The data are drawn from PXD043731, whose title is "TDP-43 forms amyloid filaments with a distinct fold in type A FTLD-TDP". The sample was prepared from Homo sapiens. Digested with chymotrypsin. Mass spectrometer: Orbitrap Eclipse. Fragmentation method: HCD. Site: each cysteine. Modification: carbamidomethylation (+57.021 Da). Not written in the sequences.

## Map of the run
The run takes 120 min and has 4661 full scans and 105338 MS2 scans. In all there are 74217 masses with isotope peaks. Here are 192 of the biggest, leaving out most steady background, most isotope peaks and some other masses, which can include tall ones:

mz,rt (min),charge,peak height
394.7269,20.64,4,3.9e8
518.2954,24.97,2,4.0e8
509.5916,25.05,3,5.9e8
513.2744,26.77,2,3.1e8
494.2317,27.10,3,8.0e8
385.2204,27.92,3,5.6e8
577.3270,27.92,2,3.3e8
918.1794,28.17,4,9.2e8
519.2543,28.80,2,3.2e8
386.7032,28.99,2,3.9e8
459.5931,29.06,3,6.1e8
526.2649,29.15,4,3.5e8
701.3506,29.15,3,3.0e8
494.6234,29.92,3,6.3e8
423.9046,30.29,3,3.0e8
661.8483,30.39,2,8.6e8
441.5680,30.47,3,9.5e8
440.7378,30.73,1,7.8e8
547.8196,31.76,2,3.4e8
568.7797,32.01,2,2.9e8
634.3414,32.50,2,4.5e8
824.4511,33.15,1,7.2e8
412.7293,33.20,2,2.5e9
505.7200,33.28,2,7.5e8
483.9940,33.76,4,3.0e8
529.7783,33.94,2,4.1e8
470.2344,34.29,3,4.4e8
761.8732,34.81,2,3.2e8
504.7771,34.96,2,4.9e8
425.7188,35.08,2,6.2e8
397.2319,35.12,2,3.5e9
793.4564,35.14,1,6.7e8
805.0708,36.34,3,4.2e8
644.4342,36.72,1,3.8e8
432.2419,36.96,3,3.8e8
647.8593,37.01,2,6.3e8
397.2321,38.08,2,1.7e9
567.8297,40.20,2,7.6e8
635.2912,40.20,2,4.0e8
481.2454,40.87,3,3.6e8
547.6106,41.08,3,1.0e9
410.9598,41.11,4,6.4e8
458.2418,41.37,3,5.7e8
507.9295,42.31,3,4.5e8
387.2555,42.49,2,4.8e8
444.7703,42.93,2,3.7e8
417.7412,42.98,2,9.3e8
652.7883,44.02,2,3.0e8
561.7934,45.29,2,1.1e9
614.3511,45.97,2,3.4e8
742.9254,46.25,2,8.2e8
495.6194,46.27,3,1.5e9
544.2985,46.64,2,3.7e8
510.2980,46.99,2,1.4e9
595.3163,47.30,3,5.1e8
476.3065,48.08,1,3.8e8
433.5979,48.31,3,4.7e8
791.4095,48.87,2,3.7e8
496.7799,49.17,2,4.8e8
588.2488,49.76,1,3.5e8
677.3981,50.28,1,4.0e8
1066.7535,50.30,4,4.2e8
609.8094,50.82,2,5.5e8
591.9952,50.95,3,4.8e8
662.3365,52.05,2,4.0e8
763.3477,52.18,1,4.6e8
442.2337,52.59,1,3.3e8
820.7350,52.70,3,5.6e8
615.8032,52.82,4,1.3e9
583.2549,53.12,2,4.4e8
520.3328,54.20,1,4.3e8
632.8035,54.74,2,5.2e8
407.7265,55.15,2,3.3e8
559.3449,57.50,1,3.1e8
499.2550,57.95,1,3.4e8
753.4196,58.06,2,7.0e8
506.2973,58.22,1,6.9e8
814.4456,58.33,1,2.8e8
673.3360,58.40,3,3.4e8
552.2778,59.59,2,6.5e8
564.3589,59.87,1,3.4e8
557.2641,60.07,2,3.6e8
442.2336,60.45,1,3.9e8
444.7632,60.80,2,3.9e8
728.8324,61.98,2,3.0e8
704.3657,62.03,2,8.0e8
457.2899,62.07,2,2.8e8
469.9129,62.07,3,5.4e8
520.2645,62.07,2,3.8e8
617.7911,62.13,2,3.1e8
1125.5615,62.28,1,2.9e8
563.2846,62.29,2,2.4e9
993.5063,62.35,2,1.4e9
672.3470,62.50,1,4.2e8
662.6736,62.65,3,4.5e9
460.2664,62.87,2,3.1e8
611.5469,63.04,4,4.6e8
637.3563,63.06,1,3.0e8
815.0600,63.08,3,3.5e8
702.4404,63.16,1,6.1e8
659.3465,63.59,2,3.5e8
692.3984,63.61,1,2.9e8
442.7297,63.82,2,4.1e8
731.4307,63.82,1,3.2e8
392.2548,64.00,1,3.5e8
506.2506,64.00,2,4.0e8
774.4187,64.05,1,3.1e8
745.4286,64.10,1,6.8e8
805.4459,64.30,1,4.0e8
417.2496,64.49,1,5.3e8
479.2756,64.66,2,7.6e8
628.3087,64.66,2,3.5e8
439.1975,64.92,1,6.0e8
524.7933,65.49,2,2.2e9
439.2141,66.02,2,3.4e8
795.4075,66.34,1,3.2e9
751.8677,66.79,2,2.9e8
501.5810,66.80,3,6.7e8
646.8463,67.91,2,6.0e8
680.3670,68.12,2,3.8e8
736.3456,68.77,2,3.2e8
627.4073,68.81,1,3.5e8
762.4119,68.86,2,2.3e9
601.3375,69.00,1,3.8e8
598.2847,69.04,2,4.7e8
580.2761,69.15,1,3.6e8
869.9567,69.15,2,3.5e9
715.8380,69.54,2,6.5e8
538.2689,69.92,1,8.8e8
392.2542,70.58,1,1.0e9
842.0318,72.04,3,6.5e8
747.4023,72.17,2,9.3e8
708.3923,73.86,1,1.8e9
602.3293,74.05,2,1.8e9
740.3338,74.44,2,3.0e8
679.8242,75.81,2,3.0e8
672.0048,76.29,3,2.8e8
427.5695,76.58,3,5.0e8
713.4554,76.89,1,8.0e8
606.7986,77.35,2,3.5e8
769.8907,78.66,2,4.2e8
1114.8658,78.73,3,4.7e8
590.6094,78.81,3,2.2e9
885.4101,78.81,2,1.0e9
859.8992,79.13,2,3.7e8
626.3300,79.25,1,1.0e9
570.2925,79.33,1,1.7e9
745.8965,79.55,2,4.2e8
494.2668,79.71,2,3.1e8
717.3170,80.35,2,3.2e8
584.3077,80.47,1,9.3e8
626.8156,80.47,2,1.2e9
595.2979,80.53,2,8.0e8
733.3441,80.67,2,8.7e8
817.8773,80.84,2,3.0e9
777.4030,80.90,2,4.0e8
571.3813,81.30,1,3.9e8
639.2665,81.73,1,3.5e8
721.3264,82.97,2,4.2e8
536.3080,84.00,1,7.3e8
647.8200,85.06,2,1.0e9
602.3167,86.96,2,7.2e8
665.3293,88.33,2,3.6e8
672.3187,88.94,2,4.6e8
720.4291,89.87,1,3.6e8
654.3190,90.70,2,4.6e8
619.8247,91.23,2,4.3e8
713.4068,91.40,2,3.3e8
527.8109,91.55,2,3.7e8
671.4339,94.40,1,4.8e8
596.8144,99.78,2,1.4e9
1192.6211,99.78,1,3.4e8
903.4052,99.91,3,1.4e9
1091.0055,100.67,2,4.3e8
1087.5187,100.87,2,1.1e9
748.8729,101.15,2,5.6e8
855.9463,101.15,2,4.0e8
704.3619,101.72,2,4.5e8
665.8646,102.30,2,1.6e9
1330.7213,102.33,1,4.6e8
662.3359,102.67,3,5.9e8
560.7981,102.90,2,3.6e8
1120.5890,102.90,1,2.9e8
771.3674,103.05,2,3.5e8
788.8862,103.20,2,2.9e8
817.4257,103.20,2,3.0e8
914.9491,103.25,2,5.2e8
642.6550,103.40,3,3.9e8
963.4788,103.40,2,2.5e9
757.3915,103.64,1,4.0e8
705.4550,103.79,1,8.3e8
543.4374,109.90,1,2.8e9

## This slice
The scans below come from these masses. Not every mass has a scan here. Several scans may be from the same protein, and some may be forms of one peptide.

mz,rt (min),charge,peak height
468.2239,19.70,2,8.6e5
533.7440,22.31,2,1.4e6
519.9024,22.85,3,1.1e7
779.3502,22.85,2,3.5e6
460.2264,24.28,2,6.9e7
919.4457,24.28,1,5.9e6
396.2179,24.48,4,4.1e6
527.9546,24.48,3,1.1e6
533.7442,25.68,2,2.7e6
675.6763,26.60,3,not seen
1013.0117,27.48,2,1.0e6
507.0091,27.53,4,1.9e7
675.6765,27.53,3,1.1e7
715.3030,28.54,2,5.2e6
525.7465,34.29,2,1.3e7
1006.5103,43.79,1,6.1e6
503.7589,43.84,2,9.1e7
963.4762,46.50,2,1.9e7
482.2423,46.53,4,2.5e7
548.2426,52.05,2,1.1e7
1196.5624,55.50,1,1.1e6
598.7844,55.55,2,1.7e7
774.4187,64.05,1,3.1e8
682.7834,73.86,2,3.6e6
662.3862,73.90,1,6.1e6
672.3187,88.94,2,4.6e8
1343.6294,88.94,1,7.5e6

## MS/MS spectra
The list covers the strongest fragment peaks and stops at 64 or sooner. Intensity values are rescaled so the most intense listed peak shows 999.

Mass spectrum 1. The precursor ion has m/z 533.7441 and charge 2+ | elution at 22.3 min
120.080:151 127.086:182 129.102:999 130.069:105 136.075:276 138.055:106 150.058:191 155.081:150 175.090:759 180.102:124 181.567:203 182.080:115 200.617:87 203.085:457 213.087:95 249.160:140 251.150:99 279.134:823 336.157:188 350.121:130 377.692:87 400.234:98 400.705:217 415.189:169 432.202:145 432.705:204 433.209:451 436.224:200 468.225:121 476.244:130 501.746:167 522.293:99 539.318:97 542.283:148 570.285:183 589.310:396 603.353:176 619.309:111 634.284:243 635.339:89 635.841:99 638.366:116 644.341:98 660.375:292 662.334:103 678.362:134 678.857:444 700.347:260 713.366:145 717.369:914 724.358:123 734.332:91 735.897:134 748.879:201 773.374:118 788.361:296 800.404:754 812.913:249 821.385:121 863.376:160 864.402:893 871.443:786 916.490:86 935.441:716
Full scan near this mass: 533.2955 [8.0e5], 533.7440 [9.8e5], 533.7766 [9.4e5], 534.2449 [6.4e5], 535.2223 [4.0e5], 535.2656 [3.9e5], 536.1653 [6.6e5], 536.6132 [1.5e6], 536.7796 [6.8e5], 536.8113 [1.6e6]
Fragment matches:
182.080: y1
279.134: y2
336.157: y3
433.209: y4
589.310: y5
717.369: y6
864.402: y7
432.705: y7^2
935.441: y8
468.225: y8^2
203.085: b2
350.121: b3
634.284: b5
788.361: b7
700.347: y6-NH3
800.404: y7-CH4SO
400.705: y7-CH4SO^2
871.443: y8-CH4SO
436.224: y8-CH4SO^2
570.285: b5-CH4SO
724.358: b7-CH4SO
175.090: a2
501.746: parent-CH4SO^2
127.086: int(PG-CO)
155.081: int(PG)
432.202: int(M[+15.9949]QR)
136.075: Y immonium
Peptide call: MAM[+15.9949]QRPGPY
Conf.: near certain
Source protein: Heterogeneous nuclear ribonucleoprotein H2 (HNRNPH2, P55795) (or a close relative)

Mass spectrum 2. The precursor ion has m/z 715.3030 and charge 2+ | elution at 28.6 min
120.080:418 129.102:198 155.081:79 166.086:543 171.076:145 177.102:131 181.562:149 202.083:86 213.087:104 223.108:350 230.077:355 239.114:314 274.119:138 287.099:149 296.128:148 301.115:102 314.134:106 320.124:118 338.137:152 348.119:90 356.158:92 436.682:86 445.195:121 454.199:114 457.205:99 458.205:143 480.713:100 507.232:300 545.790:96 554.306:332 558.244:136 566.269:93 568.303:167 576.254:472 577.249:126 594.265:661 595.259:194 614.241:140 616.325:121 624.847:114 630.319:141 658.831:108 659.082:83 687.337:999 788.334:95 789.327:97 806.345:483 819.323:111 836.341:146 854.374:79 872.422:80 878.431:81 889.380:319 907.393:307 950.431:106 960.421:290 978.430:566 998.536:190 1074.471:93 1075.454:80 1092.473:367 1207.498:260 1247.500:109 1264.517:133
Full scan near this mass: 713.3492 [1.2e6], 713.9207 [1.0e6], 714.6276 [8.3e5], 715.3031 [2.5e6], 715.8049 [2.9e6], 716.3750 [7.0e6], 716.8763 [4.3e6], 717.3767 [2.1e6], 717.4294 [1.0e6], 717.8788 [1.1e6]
Fragment matches:
166.086: y1
223.108: y2
338.137: y3
836.341: y8
239.114: b2
507.232: b5
594.265: b6
806.345: b8
907.393: b9
454.199: b9^2
978.430: b10
1092.473: b11
1207.498: b12
1264.517: b13
320.124: y3-H2O
819.323: y8-NH3
576.254: b6-H2O
788.334: b8-H2O
889.380: b9-H2O
445.195: b9-H2O^2
960.421: b10-H2O
480.713: b10-H2O^2
1074.471: b11-H2O
1075.454: b11-NH3
1247.500: b13-NH3
566.269: a6
950.431: a10
155.081: int(GP)
202.083: int(NS)
213.087: int(PD)
230.077: int(ND)
287.099: int(NDG)
301.115: int(AND)
314.134: int(PDT)
356.158: int(GPNS)
614.241: int(PDTAND)
120.080: F immonium
Peptide call: HTGPNSPDTANDGF
Conf.: near certain
Source protein: Heterogeneous nuclear ribonucleoprotein H2 (HNRNPH2, P55795) (or a close relative)

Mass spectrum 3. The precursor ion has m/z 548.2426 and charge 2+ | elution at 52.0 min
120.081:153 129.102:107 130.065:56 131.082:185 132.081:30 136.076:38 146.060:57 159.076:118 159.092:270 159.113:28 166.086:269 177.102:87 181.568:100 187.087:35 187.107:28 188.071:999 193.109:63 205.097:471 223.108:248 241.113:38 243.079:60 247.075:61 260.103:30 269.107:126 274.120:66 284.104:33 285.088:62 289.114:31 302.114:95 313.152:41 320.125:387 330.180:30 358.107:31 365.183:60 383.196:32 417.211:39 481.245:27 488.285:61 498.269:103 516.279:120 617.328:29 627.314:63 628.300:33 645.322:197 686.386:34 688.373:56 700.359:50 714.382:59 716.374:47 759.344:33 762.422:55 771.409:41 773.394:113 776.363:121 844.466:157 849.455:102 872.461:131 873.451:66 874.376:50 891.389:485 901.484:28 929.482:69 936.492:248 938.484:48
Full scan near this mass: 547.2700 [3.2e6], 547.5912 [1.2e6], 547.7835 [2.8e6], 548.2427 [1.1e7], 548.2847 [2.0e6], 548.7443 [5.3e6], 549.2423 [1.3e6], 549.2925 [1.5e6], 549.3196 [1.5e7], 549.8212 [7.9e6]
Fragment matches:
205.097: y1
320.125: y2
330.180: b3
417.211: b4
516.279: b5
645.322: b6
776.363: b7
891.389: b8
187.087: y1-H2O
302.114: y2-H2O
313.152: b3-NH3
498.269: b5-H2O
627.314: b6-H2O
628.300: b6-NH3
488.285: a5
617.328: a6
289.114: int(SNS)
159.092: W immonium
Peptide call: KSNSVEMDW
Conf.: near certain
Source protein: Heterogeneous nuclear ribonucleoprotein H2 (HNRNPH2, P55795)
Another precursor seems to contribute: SASSGRGLGVGF/2 at m/z 547.78, with b2 159.076, y1 166.086, y2 223.108, b8 716.374, y8 762.422, b9 773.394, y9 849.455, b10 872.461, b11 929.482, y10 936.492

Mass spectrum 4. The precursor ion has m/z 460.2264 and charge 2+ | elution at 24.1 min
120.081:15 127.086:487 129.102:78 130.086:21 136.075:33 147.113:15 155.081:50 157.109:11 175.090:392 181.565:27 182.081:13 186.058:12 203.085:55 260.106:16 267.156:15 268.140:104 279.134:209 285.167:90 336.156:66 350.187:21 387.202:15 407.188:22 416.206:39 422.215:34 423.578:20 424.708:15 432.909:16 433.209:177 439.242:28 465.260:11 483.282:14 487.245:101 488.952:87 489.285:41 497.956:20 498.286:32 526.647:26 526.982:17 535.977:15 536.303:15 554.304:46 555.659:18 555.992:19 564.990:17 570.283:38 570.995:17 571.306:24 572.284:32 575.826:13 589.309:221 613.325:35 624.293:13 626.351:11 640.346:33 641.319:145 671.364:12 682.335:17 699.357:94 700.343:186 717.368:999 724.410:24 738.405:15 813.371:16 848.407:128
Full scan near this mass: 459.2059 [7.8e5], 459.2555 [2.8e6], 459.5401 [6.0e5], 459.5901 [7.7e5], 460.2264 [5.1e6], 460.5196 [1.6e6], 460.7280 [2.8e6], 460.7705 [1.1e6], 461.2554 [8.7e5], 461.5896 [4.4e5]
Against scan 1, the neutral mass is about 147.04 Da lighter. Shared peaks include scan 1's y1, y2, y3, y4, y5 and y6. Moved by the same mass: that scan's b3 to 203.085 (b2 here), b5 to 487.245 (b4 here), b7 to 641.319 (b6 here).
Fragment matches:
182.081: y1
279.134: y2
336.156: y3
433.209: y4
589.309: y5
717.368: y6
848.407: y7
424.708: y7^2
203.085: b2
487.245: b4
641.319: b6
572.284: y5-NH3
700.343: y6-NH3
624.293: b6-NH3
175.090: a2
613.325: a6
127.086: int(PG-CO)
155.081: int(PG)
260.106: int(MQ)
285.167: int(QR)
416.206: int(MQR)
439.242: int(QRPG)
136.075: Y immonium
Peptide call: AMQRPGPY
Conf.: near certain
Source protein: Heterogeneous nuclear ribonucleoprotein H2 (HNRNPH2, P55795) (or a close relative)

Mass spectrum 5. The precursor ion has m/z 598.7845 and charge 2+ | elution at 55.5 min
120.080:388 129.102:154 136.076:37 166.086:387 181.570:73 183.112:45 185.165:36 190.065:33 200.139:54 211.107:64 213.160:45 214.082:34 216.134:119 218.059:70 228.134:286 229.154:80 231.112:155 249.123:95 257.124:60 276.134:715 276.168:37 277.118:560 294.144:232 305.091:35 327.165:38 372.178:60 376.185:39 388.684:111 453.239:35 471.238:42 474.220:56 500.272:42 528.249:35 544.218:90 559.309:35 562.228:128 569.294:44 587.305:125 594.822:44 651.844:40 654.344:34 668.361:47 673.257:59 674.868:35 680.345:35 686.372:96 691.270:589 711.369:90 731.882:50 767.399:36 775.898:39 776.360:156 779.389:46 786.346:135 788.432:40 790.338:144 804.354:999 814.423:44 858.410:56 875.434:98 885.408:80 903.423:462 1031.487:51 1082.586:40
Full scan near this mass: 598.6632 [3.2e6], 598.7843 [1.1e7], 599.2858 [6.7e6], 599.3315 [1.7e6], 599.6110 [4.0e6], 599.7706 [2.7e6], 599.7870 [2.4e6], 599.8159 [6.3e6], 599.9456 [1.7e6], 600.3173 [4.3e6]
Fragment matches:
166.086: y1
294.144: y2
218.059: b2
305.091: b3
562.228: b5
691.270: b6
804.354: b7
903.423: b8
1031.487: b9
276.134: y2-H2O
277.118: y2-NH3
376.185: y3-NH3
544.218: b5-H2O
673.257: b6-H2O
786.346: b7-H2O
885.408: b8-H2O
190.065: a2
776.360: a7
875.434: a8
185.165: int(IV-CO)
200.139: int(VQ-CO)
213.160: int(IV)
216.134: int(SK)
228.134: int(VQ)
372.178: int(EEI)
474.220: int(SKEE)
500.272: int(KEEI)
120.080: F immonium
Peptide call: GCSKEEIVQF
Conf.: near certain
Source protein: Heterogeneous nuclear ribonucleoprotein H2 (HNRNPH2, P55795) (or a close relative)

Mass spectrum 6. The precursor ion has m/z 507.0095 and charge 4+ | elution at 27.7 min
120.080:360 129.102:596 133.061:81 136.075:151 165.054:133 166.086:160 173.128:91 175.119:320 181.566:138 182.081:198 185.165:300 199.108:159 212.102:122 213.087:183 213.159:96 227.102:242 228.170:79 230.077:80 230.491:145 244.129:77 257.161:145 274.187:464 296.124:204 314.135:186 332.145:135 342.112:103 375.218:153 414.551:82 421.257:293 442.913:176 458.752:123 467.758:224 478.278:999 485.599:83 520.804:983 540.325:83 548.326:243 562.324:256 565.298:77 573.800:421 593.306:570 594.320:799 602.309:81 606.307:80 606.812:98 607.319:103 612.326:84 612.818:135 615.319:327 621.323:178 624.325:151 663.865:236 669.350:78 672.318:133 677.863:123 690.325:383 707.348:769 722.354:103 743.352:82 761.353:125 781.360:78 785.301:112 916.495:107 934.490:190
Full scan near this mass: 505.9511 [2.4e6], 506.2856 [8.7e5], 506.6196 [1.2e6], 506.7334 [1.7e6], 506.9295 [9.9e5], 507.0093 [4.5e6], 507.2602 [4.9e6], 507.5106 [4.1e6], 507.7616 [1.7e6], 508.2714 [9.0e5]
Fragment matches:
175.119: y1
274.187: y2
421.257: y3
478.278: y4
593.306: y5
707.348: y6
213.159: b2
467.758: b9^2
573.800: b11^2
624.325: b12^2
257.161: y2-NH3
690.325: y6-NH3
761.353: y7-NH3
916.495: b9-H2O
458.752: b9-H2O^2
615.319: b12-H2O^2
185.165: a2
212.102: int(PN)
213.087: int(PD)
230.077: int(ND)
296.124: int(PDT-H2O)
314.135: int(PDT)
120.080: F immonium
Peptide call: VLKHTGPNSPDTANDGFVR
Conf.: near certain
Source protein: Heterogeneous nuclear ribonucleoprotein H2 (HNRNPH2, P55795) (or a close relative)

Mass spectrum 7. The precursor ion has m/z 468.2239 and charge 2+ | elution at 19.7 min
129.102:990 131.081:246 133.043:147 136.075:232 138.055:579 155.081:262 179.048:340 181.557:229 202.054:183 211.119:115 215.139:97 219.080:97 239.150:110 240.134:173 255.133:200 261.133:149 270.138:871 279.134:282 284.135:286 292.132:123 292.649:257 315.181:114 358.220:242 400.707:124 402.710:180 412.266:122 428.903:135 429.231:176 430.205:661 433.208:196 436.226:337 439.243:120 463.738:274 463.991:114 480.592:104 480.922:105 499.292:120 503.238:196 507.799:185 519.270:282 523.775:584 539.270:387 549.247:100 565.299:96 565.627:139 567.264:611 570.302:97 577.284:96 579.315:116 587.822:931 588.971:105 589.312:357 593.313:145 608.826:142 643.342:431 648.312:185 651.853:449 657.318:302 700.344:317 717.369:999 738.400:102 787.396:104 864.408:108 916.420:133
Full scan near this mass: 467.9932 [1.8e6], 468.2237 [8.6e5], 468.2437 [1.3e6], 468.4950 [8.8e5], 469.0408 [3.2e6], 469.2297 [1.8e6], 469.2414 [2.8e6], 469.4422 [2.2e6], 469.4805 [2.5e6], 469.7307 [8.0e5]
Compared with scan 4, this peptide measures about 16.00 Da heavier. Shared peaks include scan 4's y2, y4, y5 and y6. Moved by the same mass: that scan's b2 to 219.080, b4 to 503.238, b6 to 657.318, y7 to 864.408.
Fragment matches:
279.134: y2
433.208: y4
589.312: y5
717.369: y6
864.408: y7
219.080: b2
503.238: b4
657.318: b6
700.344: y6-NH3
155.081: b2-CH4SO
439.243: b4-CH4SO
292.132: b5-NH3^2
593.313: b6-CH4SO
436.226: parent-CH4SO^2
136.075: Y immonium
Peptide call: AM[+15.9949]QRPGPY
Conf.: near certain
Source protein: Heterogeneous nuclear ribonucleoprotein H2 (HNRNPH2, P55795) (or a close relative)

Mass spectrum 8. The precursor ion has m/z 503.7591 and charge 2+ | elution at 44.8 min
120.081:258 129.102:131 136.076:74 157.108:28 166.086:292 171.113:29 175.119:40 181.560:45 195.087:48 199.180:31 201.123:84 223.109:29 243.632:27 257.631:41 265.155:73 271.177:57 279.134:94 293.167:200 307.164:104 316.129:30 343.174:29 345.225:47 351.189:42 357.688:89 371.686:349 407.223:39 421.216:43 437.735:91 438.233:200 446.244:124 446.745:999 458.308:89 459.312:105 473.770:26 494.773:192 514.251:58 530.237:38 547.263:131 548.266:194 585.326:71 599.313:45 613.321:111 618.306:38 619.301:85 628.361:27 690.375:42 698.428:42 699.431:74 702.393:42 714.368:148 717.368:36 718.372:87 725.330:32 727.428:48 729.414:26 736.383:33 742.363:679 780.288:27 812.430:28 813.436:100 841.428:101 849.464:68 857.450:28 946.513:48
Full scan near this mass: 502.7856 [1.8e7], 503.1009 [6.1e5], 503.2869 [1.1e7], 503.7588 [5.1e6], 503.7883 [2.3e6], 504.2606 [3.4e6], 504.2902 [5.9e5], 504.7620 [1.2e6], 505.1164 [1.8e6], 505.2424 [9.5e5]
Fragment matches:
166.086: y1
265.155: y2
812.430: y6
195.087: b2
351.189: b3
514.251: b4
257.631: b4^2
613.321: b5
307.164: b5^2
742.363: b6
371.686: b6^2
841.428: b7
421.216: b7^2
725.330: b6-NH3
585.326: a5
714.368: a6
813.436: a7
120.081: F immonium
136.076: Y immonium
Peptide call: GHRYVEVF
Conf.: near certain
Source protein: Heterogeneous nuclear ribonucleoprotein H2 (HNRNPH2, P55795) (or a close relative)

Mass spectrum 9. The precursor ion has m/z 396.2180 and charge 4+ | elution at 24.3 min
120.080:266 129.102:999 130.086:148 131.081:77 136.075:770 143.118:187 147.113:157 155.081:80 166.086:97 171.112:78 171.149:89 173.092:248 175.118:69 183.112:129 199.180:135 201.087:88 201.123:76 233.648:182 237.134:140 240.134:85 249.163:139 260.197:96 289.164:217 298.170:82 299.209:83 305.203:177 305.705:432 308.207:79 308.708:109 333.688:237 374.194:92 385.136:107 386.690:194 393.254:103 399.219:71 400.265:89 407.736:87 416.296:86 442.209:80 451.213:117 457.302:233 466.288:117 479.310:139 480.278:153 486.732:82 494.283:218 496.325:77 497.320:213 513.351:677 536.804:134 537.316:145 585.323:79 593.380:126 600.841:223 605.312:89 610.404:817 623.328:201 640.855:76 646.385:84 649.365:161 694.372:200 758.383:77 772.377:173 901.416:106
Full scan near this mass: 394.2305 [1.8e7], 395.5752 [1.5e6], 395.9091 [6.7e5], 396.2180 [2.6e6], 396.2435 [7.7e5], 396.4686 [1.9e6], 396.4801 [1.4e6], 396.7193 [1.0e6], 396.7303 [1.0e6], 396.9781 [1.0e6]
Fragment matches:
260.197: y2
416.296: y3
513.351: y4
610.404: y5
305.705: y5^2
201.087: b2
486.732: b8^2
496.325: y4-NH3
593.380: y5-NH3
173.092: a2
479.310: int(PPRK)
494.283: int(VRTH)
136.075: Y immonium
Peptide call: AEVRTHYDPPRKL
Conf.: near certain
Source protein: Heterogeneous nuclear ribonucleoprotein H2 (HNRNPH2, P55795) (or a close relative)

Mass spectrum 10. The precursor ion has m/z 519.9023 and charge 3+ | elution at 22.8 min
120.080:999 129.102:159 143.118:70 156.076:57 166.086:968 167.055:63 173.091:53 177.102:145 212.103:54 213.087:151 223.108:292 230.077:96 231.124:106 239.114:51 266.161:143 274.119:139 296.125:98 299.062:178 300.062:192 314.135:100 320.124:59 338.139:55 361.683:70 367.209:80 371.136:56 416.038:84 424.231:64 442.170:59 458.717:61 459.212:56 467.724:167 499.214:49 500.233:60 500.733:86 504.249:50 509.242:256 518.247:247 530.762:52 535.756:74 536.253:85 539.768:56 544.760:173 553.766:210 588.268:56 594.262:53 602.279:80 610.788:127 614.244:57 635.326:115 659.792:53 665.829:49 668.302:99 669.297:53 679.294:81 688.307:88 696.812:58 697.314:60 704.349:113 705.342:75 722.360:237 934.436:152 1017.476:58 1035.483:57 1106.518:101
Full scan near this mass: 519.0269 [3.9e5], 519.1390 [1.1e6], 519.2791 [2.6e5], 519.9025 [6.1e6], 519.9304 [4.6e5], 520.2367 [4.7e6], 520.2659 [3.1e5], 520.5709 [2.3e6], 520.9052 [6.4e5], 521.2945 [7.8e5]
Compared with scan 2, this peptide measures about 128.09 Da heavier. Recurring here: scan 2's y1, y2 and y3. Moved by the same mass: that scan's b2 to 367.209 (b3 here), b5 to 635.326 (b6 here), b6 to 722.360 (b7 here), b8 to 934.436 (b9 here), b9 to 1035.483 (b10 here).
Fragment matches:
166.086: y1
223.108: y2
338.139: y3
266.161: b2
367.209: b3
424.231: b4
635.326: b6
722.360: b7
361.683: b7^2
934.436: b9
467.724: b9^2
1035.483: b10
518.247: b10^2
1106.518: b11
553.766: b11^2
610.788: b12^2
668.302: b13^2
696.812: b14^2
320.124: y3-H2O
704.349: b7-H2O
458.717: b9-H2O^2
459.212: b9-NH3^2
1017.476: b10-H2O
509.242: b10-H2O^2
544.760: b11-H2O^2
602.279: b12-NH3^2
659.792: b13-NH3^2
173.091: int(TA)
212.103: int(PN)
213.087: int(PD)
230.077: int(ND)
239.114: int(HT)
296.125: int(PDT-H2O)
314.135: int(PDT)
499.214: int(PDTAN)
614.244: int(PDTAND)
120.080: F immonium
697.314: b14^2+i
Peptide call: KHTGPNSPDTANDGF
Conf.: near certain
Source protein: Heterogeneous nuclear ribonucleoprotein H2 (HNRNPH2, P55795) (or a close relative)

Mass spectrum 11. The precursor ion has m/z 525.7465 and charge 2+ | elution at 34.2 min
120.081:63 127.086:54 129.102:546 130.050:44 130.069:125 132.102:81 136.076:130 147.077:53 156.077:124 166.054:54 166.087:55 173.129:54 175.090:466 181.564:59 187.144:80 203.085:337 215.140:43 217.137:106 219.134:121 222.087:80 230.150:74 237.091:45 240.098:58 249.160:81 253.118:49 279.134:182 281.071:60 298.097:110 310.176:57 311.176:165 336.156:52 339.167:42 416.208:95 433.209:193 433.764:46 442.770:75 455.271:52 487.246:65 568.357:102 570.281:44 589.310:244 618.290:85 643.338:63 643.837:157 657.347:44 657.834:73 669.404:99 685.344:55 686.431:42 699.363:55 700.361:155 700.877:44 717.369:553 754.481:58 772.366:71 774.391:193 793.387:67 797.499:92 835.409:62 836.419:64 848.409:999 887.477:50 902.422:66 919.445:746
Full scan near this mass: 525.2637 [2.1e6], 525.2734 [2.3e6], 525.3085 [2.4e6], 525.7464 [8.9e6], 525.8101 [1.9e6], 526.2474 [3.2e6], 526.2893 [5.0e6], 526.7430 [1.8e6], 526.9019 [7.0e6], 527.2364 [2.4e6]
Relative to scan 1, this peptide measures about 16.00 Da lighter. Recurring here: that scan's b2, y2, y3, y4, y5 and y6. Shifted by that mass: scan 1's b5 to 618.290, b7 to 772.366, y7 to 848.409, y8 to 919.445.
Fragment matches:
279.134: y2
336.156: y3
433.209: y4
589.310: y5
717.369: y6
848.409: y7
919.445: y8
203.085: b2
618.290: b5
772.366: b7
902.422: y8-NH3
175.090: a2
416.208: int(MQR)
487.246: int(AMQR)
136.076: Y immonium
Peptide call: MAMQRPGPY
Conf.: near certain
Source protein: Heterogeneous nuclear ribonucleoprotein H2 (HNRNPH2, P55795) (or a close relative)

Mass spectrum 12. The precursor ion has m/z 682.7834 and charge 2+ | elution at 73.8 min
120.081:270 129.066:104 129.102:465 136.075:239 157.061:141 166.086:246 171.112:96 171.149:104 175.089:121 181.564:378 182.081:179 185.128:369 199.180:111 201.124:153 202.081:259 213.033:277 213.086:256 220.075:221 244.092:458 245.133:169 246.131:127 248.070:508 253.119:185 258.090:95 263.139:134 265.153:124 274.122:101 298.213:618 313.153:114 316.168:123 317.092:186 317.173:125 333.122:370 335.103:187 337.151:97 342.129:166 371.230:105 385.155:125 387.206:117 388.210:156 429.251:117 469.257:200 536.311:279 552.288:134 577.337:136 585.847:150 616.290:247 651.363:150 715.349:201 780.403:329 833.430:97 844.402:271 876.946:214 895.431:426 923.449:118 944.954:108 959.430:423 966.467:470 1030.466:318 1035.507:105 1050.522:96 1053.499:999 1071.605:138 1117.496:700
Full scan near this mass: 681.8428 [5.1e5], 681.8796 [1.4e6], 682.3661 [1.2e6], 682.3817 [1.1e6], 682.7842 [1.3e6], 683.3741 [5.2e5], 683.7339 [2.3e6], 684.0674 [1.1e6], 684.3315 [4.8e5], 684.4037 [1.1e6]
Fragment matches:
166.086: y1
313.153: y2
469.257: y3
616.290: y4
844.402: y6
959.430: y7
1030.466: y8
1117.496: y9
248.070: b2
335.103: b3
552.288: y4-CH4SO
651.363: y5-CH4SO
780.403: y6-CH4SO
895.431: y7-CH4SO
966.467: y8-CH4SO
1053.499: y9-CH4SO
317.092: b3-H2O
220.075: a2
120.081: F immonium
Peptide call: SCSADEVM[+15.9949]RFF
Conf.: near certain
Source protein: Heterogeneous nuclear ribonucleoprotein H2 (HNRNPH2, P55795)

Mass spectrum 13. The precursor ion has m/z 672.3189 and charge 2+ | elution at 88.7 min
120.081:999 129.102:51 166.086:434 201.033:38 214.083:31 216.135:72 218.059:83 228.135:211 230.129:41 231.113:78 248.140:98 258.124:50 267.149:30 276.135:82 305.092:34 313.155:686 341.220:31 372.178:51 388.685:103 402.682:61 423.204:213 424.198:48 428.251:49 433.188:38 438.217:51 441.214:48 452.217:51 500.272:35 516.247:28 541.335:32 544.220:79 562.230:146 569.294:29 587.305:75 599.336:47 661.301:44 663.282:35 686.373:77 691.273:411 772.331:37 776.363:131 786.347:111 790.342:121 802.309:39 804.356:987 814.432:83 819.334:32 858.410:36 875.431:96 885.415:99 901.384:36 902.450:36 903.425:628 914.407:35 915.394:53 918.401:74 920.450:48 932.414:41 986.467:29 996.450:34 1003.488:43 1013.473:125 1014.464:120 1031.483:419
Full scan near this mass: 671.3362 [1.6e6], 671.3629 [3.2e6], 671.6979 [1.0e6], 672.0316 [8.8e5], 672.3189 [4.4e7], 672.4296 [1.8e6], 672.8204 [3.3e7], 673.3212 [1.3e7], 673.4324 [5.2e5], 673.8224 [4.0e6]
Relative to scan 5, this peptide measures about 147.07 Da heavier. Shared peaks include scan 5's b2, b3, b5, b6, b7, b8, b9 and y1. Shifted by that mass: scan 5's y2 to 441.214 (y3 here).
Fragment matches:
166.086: y1
313.155: y2
441.214: y3
218.059: b2
305.092: b3
433.188: b4
562.230: b5
691.273: b6
804.356: b7
402.682: b7^2
903.425: b8
452.217: b8^2
1031.483: b9
516.247: b9^2
423.204: y3-H2O
544.220: b5-H2O
786.347: b7-H2O
885.415: b8-H2O
1013.473: b9-H2O
1014.464: b9-NH3
663.282: a6
776.363: a7
875.431: a8
1003.488: a9
216.135: int(SK)
228.135: int(VQ)
248.140: int(QF-CO)
276.135: int(QF)
341.220: int(IVQ)
372.178: int(EEI)
500.272: int(KEEI)
120.081: F immonium
Peptide call: GCSKEEIVQFF
Conf.: near certain
Source protein: Heterogeneous nuclear ribonucleoprotein H2 (HNRNPH2, P55795) (or a close relative)

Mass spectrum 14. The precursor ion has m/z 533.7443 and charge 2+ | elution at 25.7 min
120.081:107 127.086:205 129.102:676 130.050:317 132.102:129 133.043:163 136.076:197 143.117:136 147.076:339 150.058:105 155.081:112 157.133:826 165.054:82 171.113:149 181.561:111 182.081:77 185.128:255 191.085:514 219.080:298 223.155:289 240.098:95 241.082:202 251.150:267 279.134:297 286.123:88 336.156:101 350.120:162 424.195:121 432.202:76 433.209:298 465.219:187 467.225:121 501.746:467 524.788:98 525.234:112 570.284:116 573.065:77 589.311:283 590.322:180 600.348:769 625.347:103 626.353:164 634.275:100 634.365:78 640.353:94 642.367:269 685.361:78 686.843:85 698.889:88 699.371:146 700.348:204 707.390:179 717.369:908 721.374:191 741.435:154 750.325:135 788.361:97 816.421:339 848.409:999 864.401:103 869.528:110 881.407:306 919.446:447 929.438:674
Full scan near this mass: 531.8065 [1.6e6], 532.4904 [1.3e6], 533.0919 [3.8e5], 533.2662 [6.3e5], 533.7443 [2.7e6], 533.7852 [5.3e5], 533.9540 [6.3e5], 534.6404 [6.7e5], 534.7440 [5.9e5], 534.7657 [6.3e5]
The same precursor as scan 1, but 3 min later. A modification may sit on another residue here, which would move the fragments between the two sites. Recurring here: scan 1's b5, b7, y1, y2, y3, y4, y5 and y6.
Fragment matches:
182.081: y1
279.134: y2
336.156: y3
433.209: y4
589.311: y5
717.369: y6
848.409: y7
919.446: y8
219.080: b2
350.120: b3
634.275: b5
788.361: b7
700.348: y6-NH3
155.081: b2-CH4SO
286.123: b3-CH4SO
570.284: b5-CH4SO
191.085: a2
501.746: parent-CH4SO^2
525.234: parent-NH3^2
136.076: Y immonium
Peptide call: M[+15.9949]AMQRPGPY
Conf.: near certain
Source protein: Heterogeneous nuclear ribonucleoprotein H2 (HNRNPH2, P55795) (or a close relative)

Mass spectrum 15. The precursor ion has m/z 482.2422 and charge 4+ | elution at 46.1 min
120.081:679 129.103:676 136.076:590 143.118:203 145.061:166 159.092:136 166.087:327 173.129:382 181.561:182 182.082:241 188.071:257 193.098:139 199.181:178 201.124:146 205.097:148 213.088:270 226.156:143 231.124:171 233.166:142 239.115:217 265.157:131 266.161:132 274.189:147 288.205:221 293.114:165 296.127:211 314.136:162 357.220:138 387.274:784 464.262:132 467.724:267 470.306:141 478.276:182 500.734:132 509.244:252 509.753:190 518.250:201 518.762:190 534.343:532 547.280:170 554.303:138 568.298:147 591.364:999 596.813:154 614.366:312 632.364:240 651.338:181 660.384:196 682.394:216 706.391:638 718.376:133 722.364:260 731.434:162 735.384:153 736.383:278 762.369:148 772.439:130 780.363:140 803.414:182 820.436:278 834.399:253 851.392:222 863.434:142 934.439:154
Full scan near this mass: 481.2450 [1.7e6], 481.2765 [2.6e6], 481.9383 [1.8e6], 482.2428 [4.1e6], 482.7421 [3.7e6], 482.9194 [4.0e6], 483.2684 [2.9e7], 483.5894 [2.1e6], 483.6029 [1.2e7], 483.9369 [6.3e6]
Relative to scan 10, this peptide measures about 368.25 Da heavier. The peaks in common include that scan's b2, b7, b9, b9^2 and b10^2. Shifted by that mass: scan 10's y1 to 534.343 (y4 here), y2 to 591.364 (y5 here), y3 to 706.391 (y6 here).
Fragment matches:
288.205: y2
387.274: y3
534.343: y4
591.364: y5
706.391: y6
820.436: y7
266.161: b2
722.364: b7
934.439: b9
467.724: b9^2
518.250: b10^2
803.414: y7-NH3
509.244: b10-H2O^2
296.127: int(PDT-H2O)
314.136: int(PDT)
120.081: F immonium
Peptide call: KHTGPNSPDTANDGFVRL
Conf.: near certain
Source protein: Heterogeneous nuclear ribonucleoprotein H2 (HNRNPH2, P55795) (or a close relative)

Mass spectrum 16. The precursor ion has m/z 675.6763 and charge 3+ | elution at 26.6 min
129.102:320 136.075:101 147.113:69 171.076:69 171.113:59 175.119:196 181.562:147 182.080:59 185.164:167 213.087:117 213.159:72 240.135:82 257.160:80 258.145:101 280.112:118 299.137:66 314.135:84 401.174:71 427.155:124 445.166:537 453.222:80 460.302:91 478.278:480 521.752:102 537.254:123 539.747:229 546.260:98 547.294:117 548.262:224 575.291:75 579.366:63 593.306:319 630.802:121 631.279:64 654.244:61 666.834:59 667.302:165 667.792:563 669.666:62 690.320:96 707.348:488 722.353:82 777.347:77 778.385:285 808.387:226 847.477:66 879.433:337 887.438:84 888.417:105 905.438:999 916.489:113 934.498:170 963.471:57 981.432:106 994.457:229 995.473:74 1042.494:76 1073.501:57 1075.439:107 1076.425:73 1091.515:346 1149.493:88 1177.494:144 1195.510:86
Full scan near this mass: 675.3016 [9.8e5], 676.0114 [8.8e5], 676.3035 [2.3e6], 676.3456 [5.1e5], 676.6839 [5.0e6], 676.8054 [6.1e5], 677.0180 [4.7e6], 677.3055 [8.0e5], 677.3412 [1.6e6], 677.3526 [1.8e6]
The same neutral mass as scan 6, in a different charge state. Recurring here: that scan's b2, y1, y4, y5 and y6.
Fragment matches:
175.119: y1
478.278: y4
593.306: y5
707.348: y6
778.385: y7
879.433: y8
994.457: y9
1091.515: y10
546.260: y10^2
963.471: y18^2
213.159: b2
579.366: b5
847.477: b8
257.160: y2-NH3
575.291: y5-H2O
690.320: y6-NH3
1073.501: y10-H2O
537.254: y10-H2O^2
460.302: b4-H2O
916.489: b9-H2O
185.164: a2
669.666: parent-H2O^3
299.137: int(PNS)
314.135: int(PDT)
Peptide call: VLKHTGPNSPDTANDGFVR
Conf.: near certain
Source protein: Heterogeneous nuclear ribonucleoprotein H2 (HNRNPH2, P55795) (or a close relative)

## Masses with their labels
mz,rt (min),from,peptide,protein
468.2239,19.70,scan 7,AM[+15.9949]QRPGPY,HNRNPH2 (or a close relative)
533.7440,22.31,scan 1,MAM[+15.9949]QRPGPY,HNRNPH2 (or a close relative)
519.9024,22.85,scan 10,KHTGPNSPDTANDGF,HNRNPH2 (or a close relative)
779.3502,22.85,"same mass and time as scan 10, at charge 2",KHTGPNSPDTANDGF,HNRNPH2 (or a close relative)
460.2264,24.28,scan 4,AMQRPGPY,HNRNPH2 (or a close relative)
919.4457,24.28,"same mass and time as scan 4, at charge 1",AMQRPGPY,HNRNPH2 (or a close relative)
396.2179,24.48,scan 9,AEVRTHYDPPRKL,HNRNPH2 (or a close relative)
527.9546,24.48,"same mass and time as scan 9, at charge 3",AEVRTHYDPPRKL,HNRNPH2 (or a close relative)
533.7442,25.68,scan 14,M[+15.9949]AMQRPGPY,HNRNPH2 (or a close relative)
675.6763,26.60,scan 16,VLKHTGPNSPDTANDGFVR,HNRNPH2 (or a close relative)
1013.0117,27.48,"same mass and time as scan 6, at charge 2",VLKHTGPNSPDTANDGFVR,HNRNPH2 (or a close relative)
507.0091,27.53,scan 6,VLKHTGPNSPDTANDGFVR,HNRNPH2 (or a close relative)
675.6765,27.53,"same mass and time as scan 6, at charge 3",VLKHTGPNSPDTANDGFVR,HNRNPH2 (or a close relative)
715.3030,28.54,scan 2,HTGPNSPDTANDGF,HNRNPH2 (or a close relative)
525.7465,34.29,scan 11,MAMQRPGPY,HNRNPH2 (or a close relative)
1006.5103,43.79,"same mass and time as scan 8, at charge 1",GHRYVEVF,HNRNPH2 (or a close relative)
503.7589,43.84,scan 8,GHRYVEVF,HNRNPH2 (or a close relative)
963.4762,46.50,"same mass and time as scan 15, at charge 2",KHTGPNSPDTANDGFVRL,HNRNPH2 (or a close relative)
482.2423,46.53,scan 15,KHTGPNSPDTANDGFVRL,HNRNPH2 (or a close relative)
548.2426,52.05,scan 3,KSNSVEMDW,HNRNPH2
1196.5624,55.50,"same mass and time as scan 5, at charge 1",GCSKEEIVQF,HNRNPH2 (or a close relative)
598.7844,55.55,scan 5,GCSKEEIVQF,HNRNPH2 (or a close relative)
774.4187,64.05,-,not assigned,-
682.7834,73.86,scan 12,SCSADEVM[+15.9949]RFF,HNRNPH2
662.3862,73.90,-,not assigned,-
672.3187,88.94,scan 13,GCSKEEIVQFF,HNRNPH2 (or a close relative)
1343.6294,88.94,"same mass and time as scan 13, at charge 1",GCSKEEIVQFF,HNRNPH2 (or a close relative)

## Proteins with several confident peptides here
- Scans 1, 2, 3, 4, 5, 6, 7, 8, 9, 10, 11, 12, 13, 14, 15 and 16: 12 peptides of Heterogeneous nuclear ribonucleoprotein H2 (HNRNPH2, P55795). These scans cover residues 21-31, 79-115, 121-131 and 189-210 of its 449 residues. 10 of the peptides could also come from a close relative.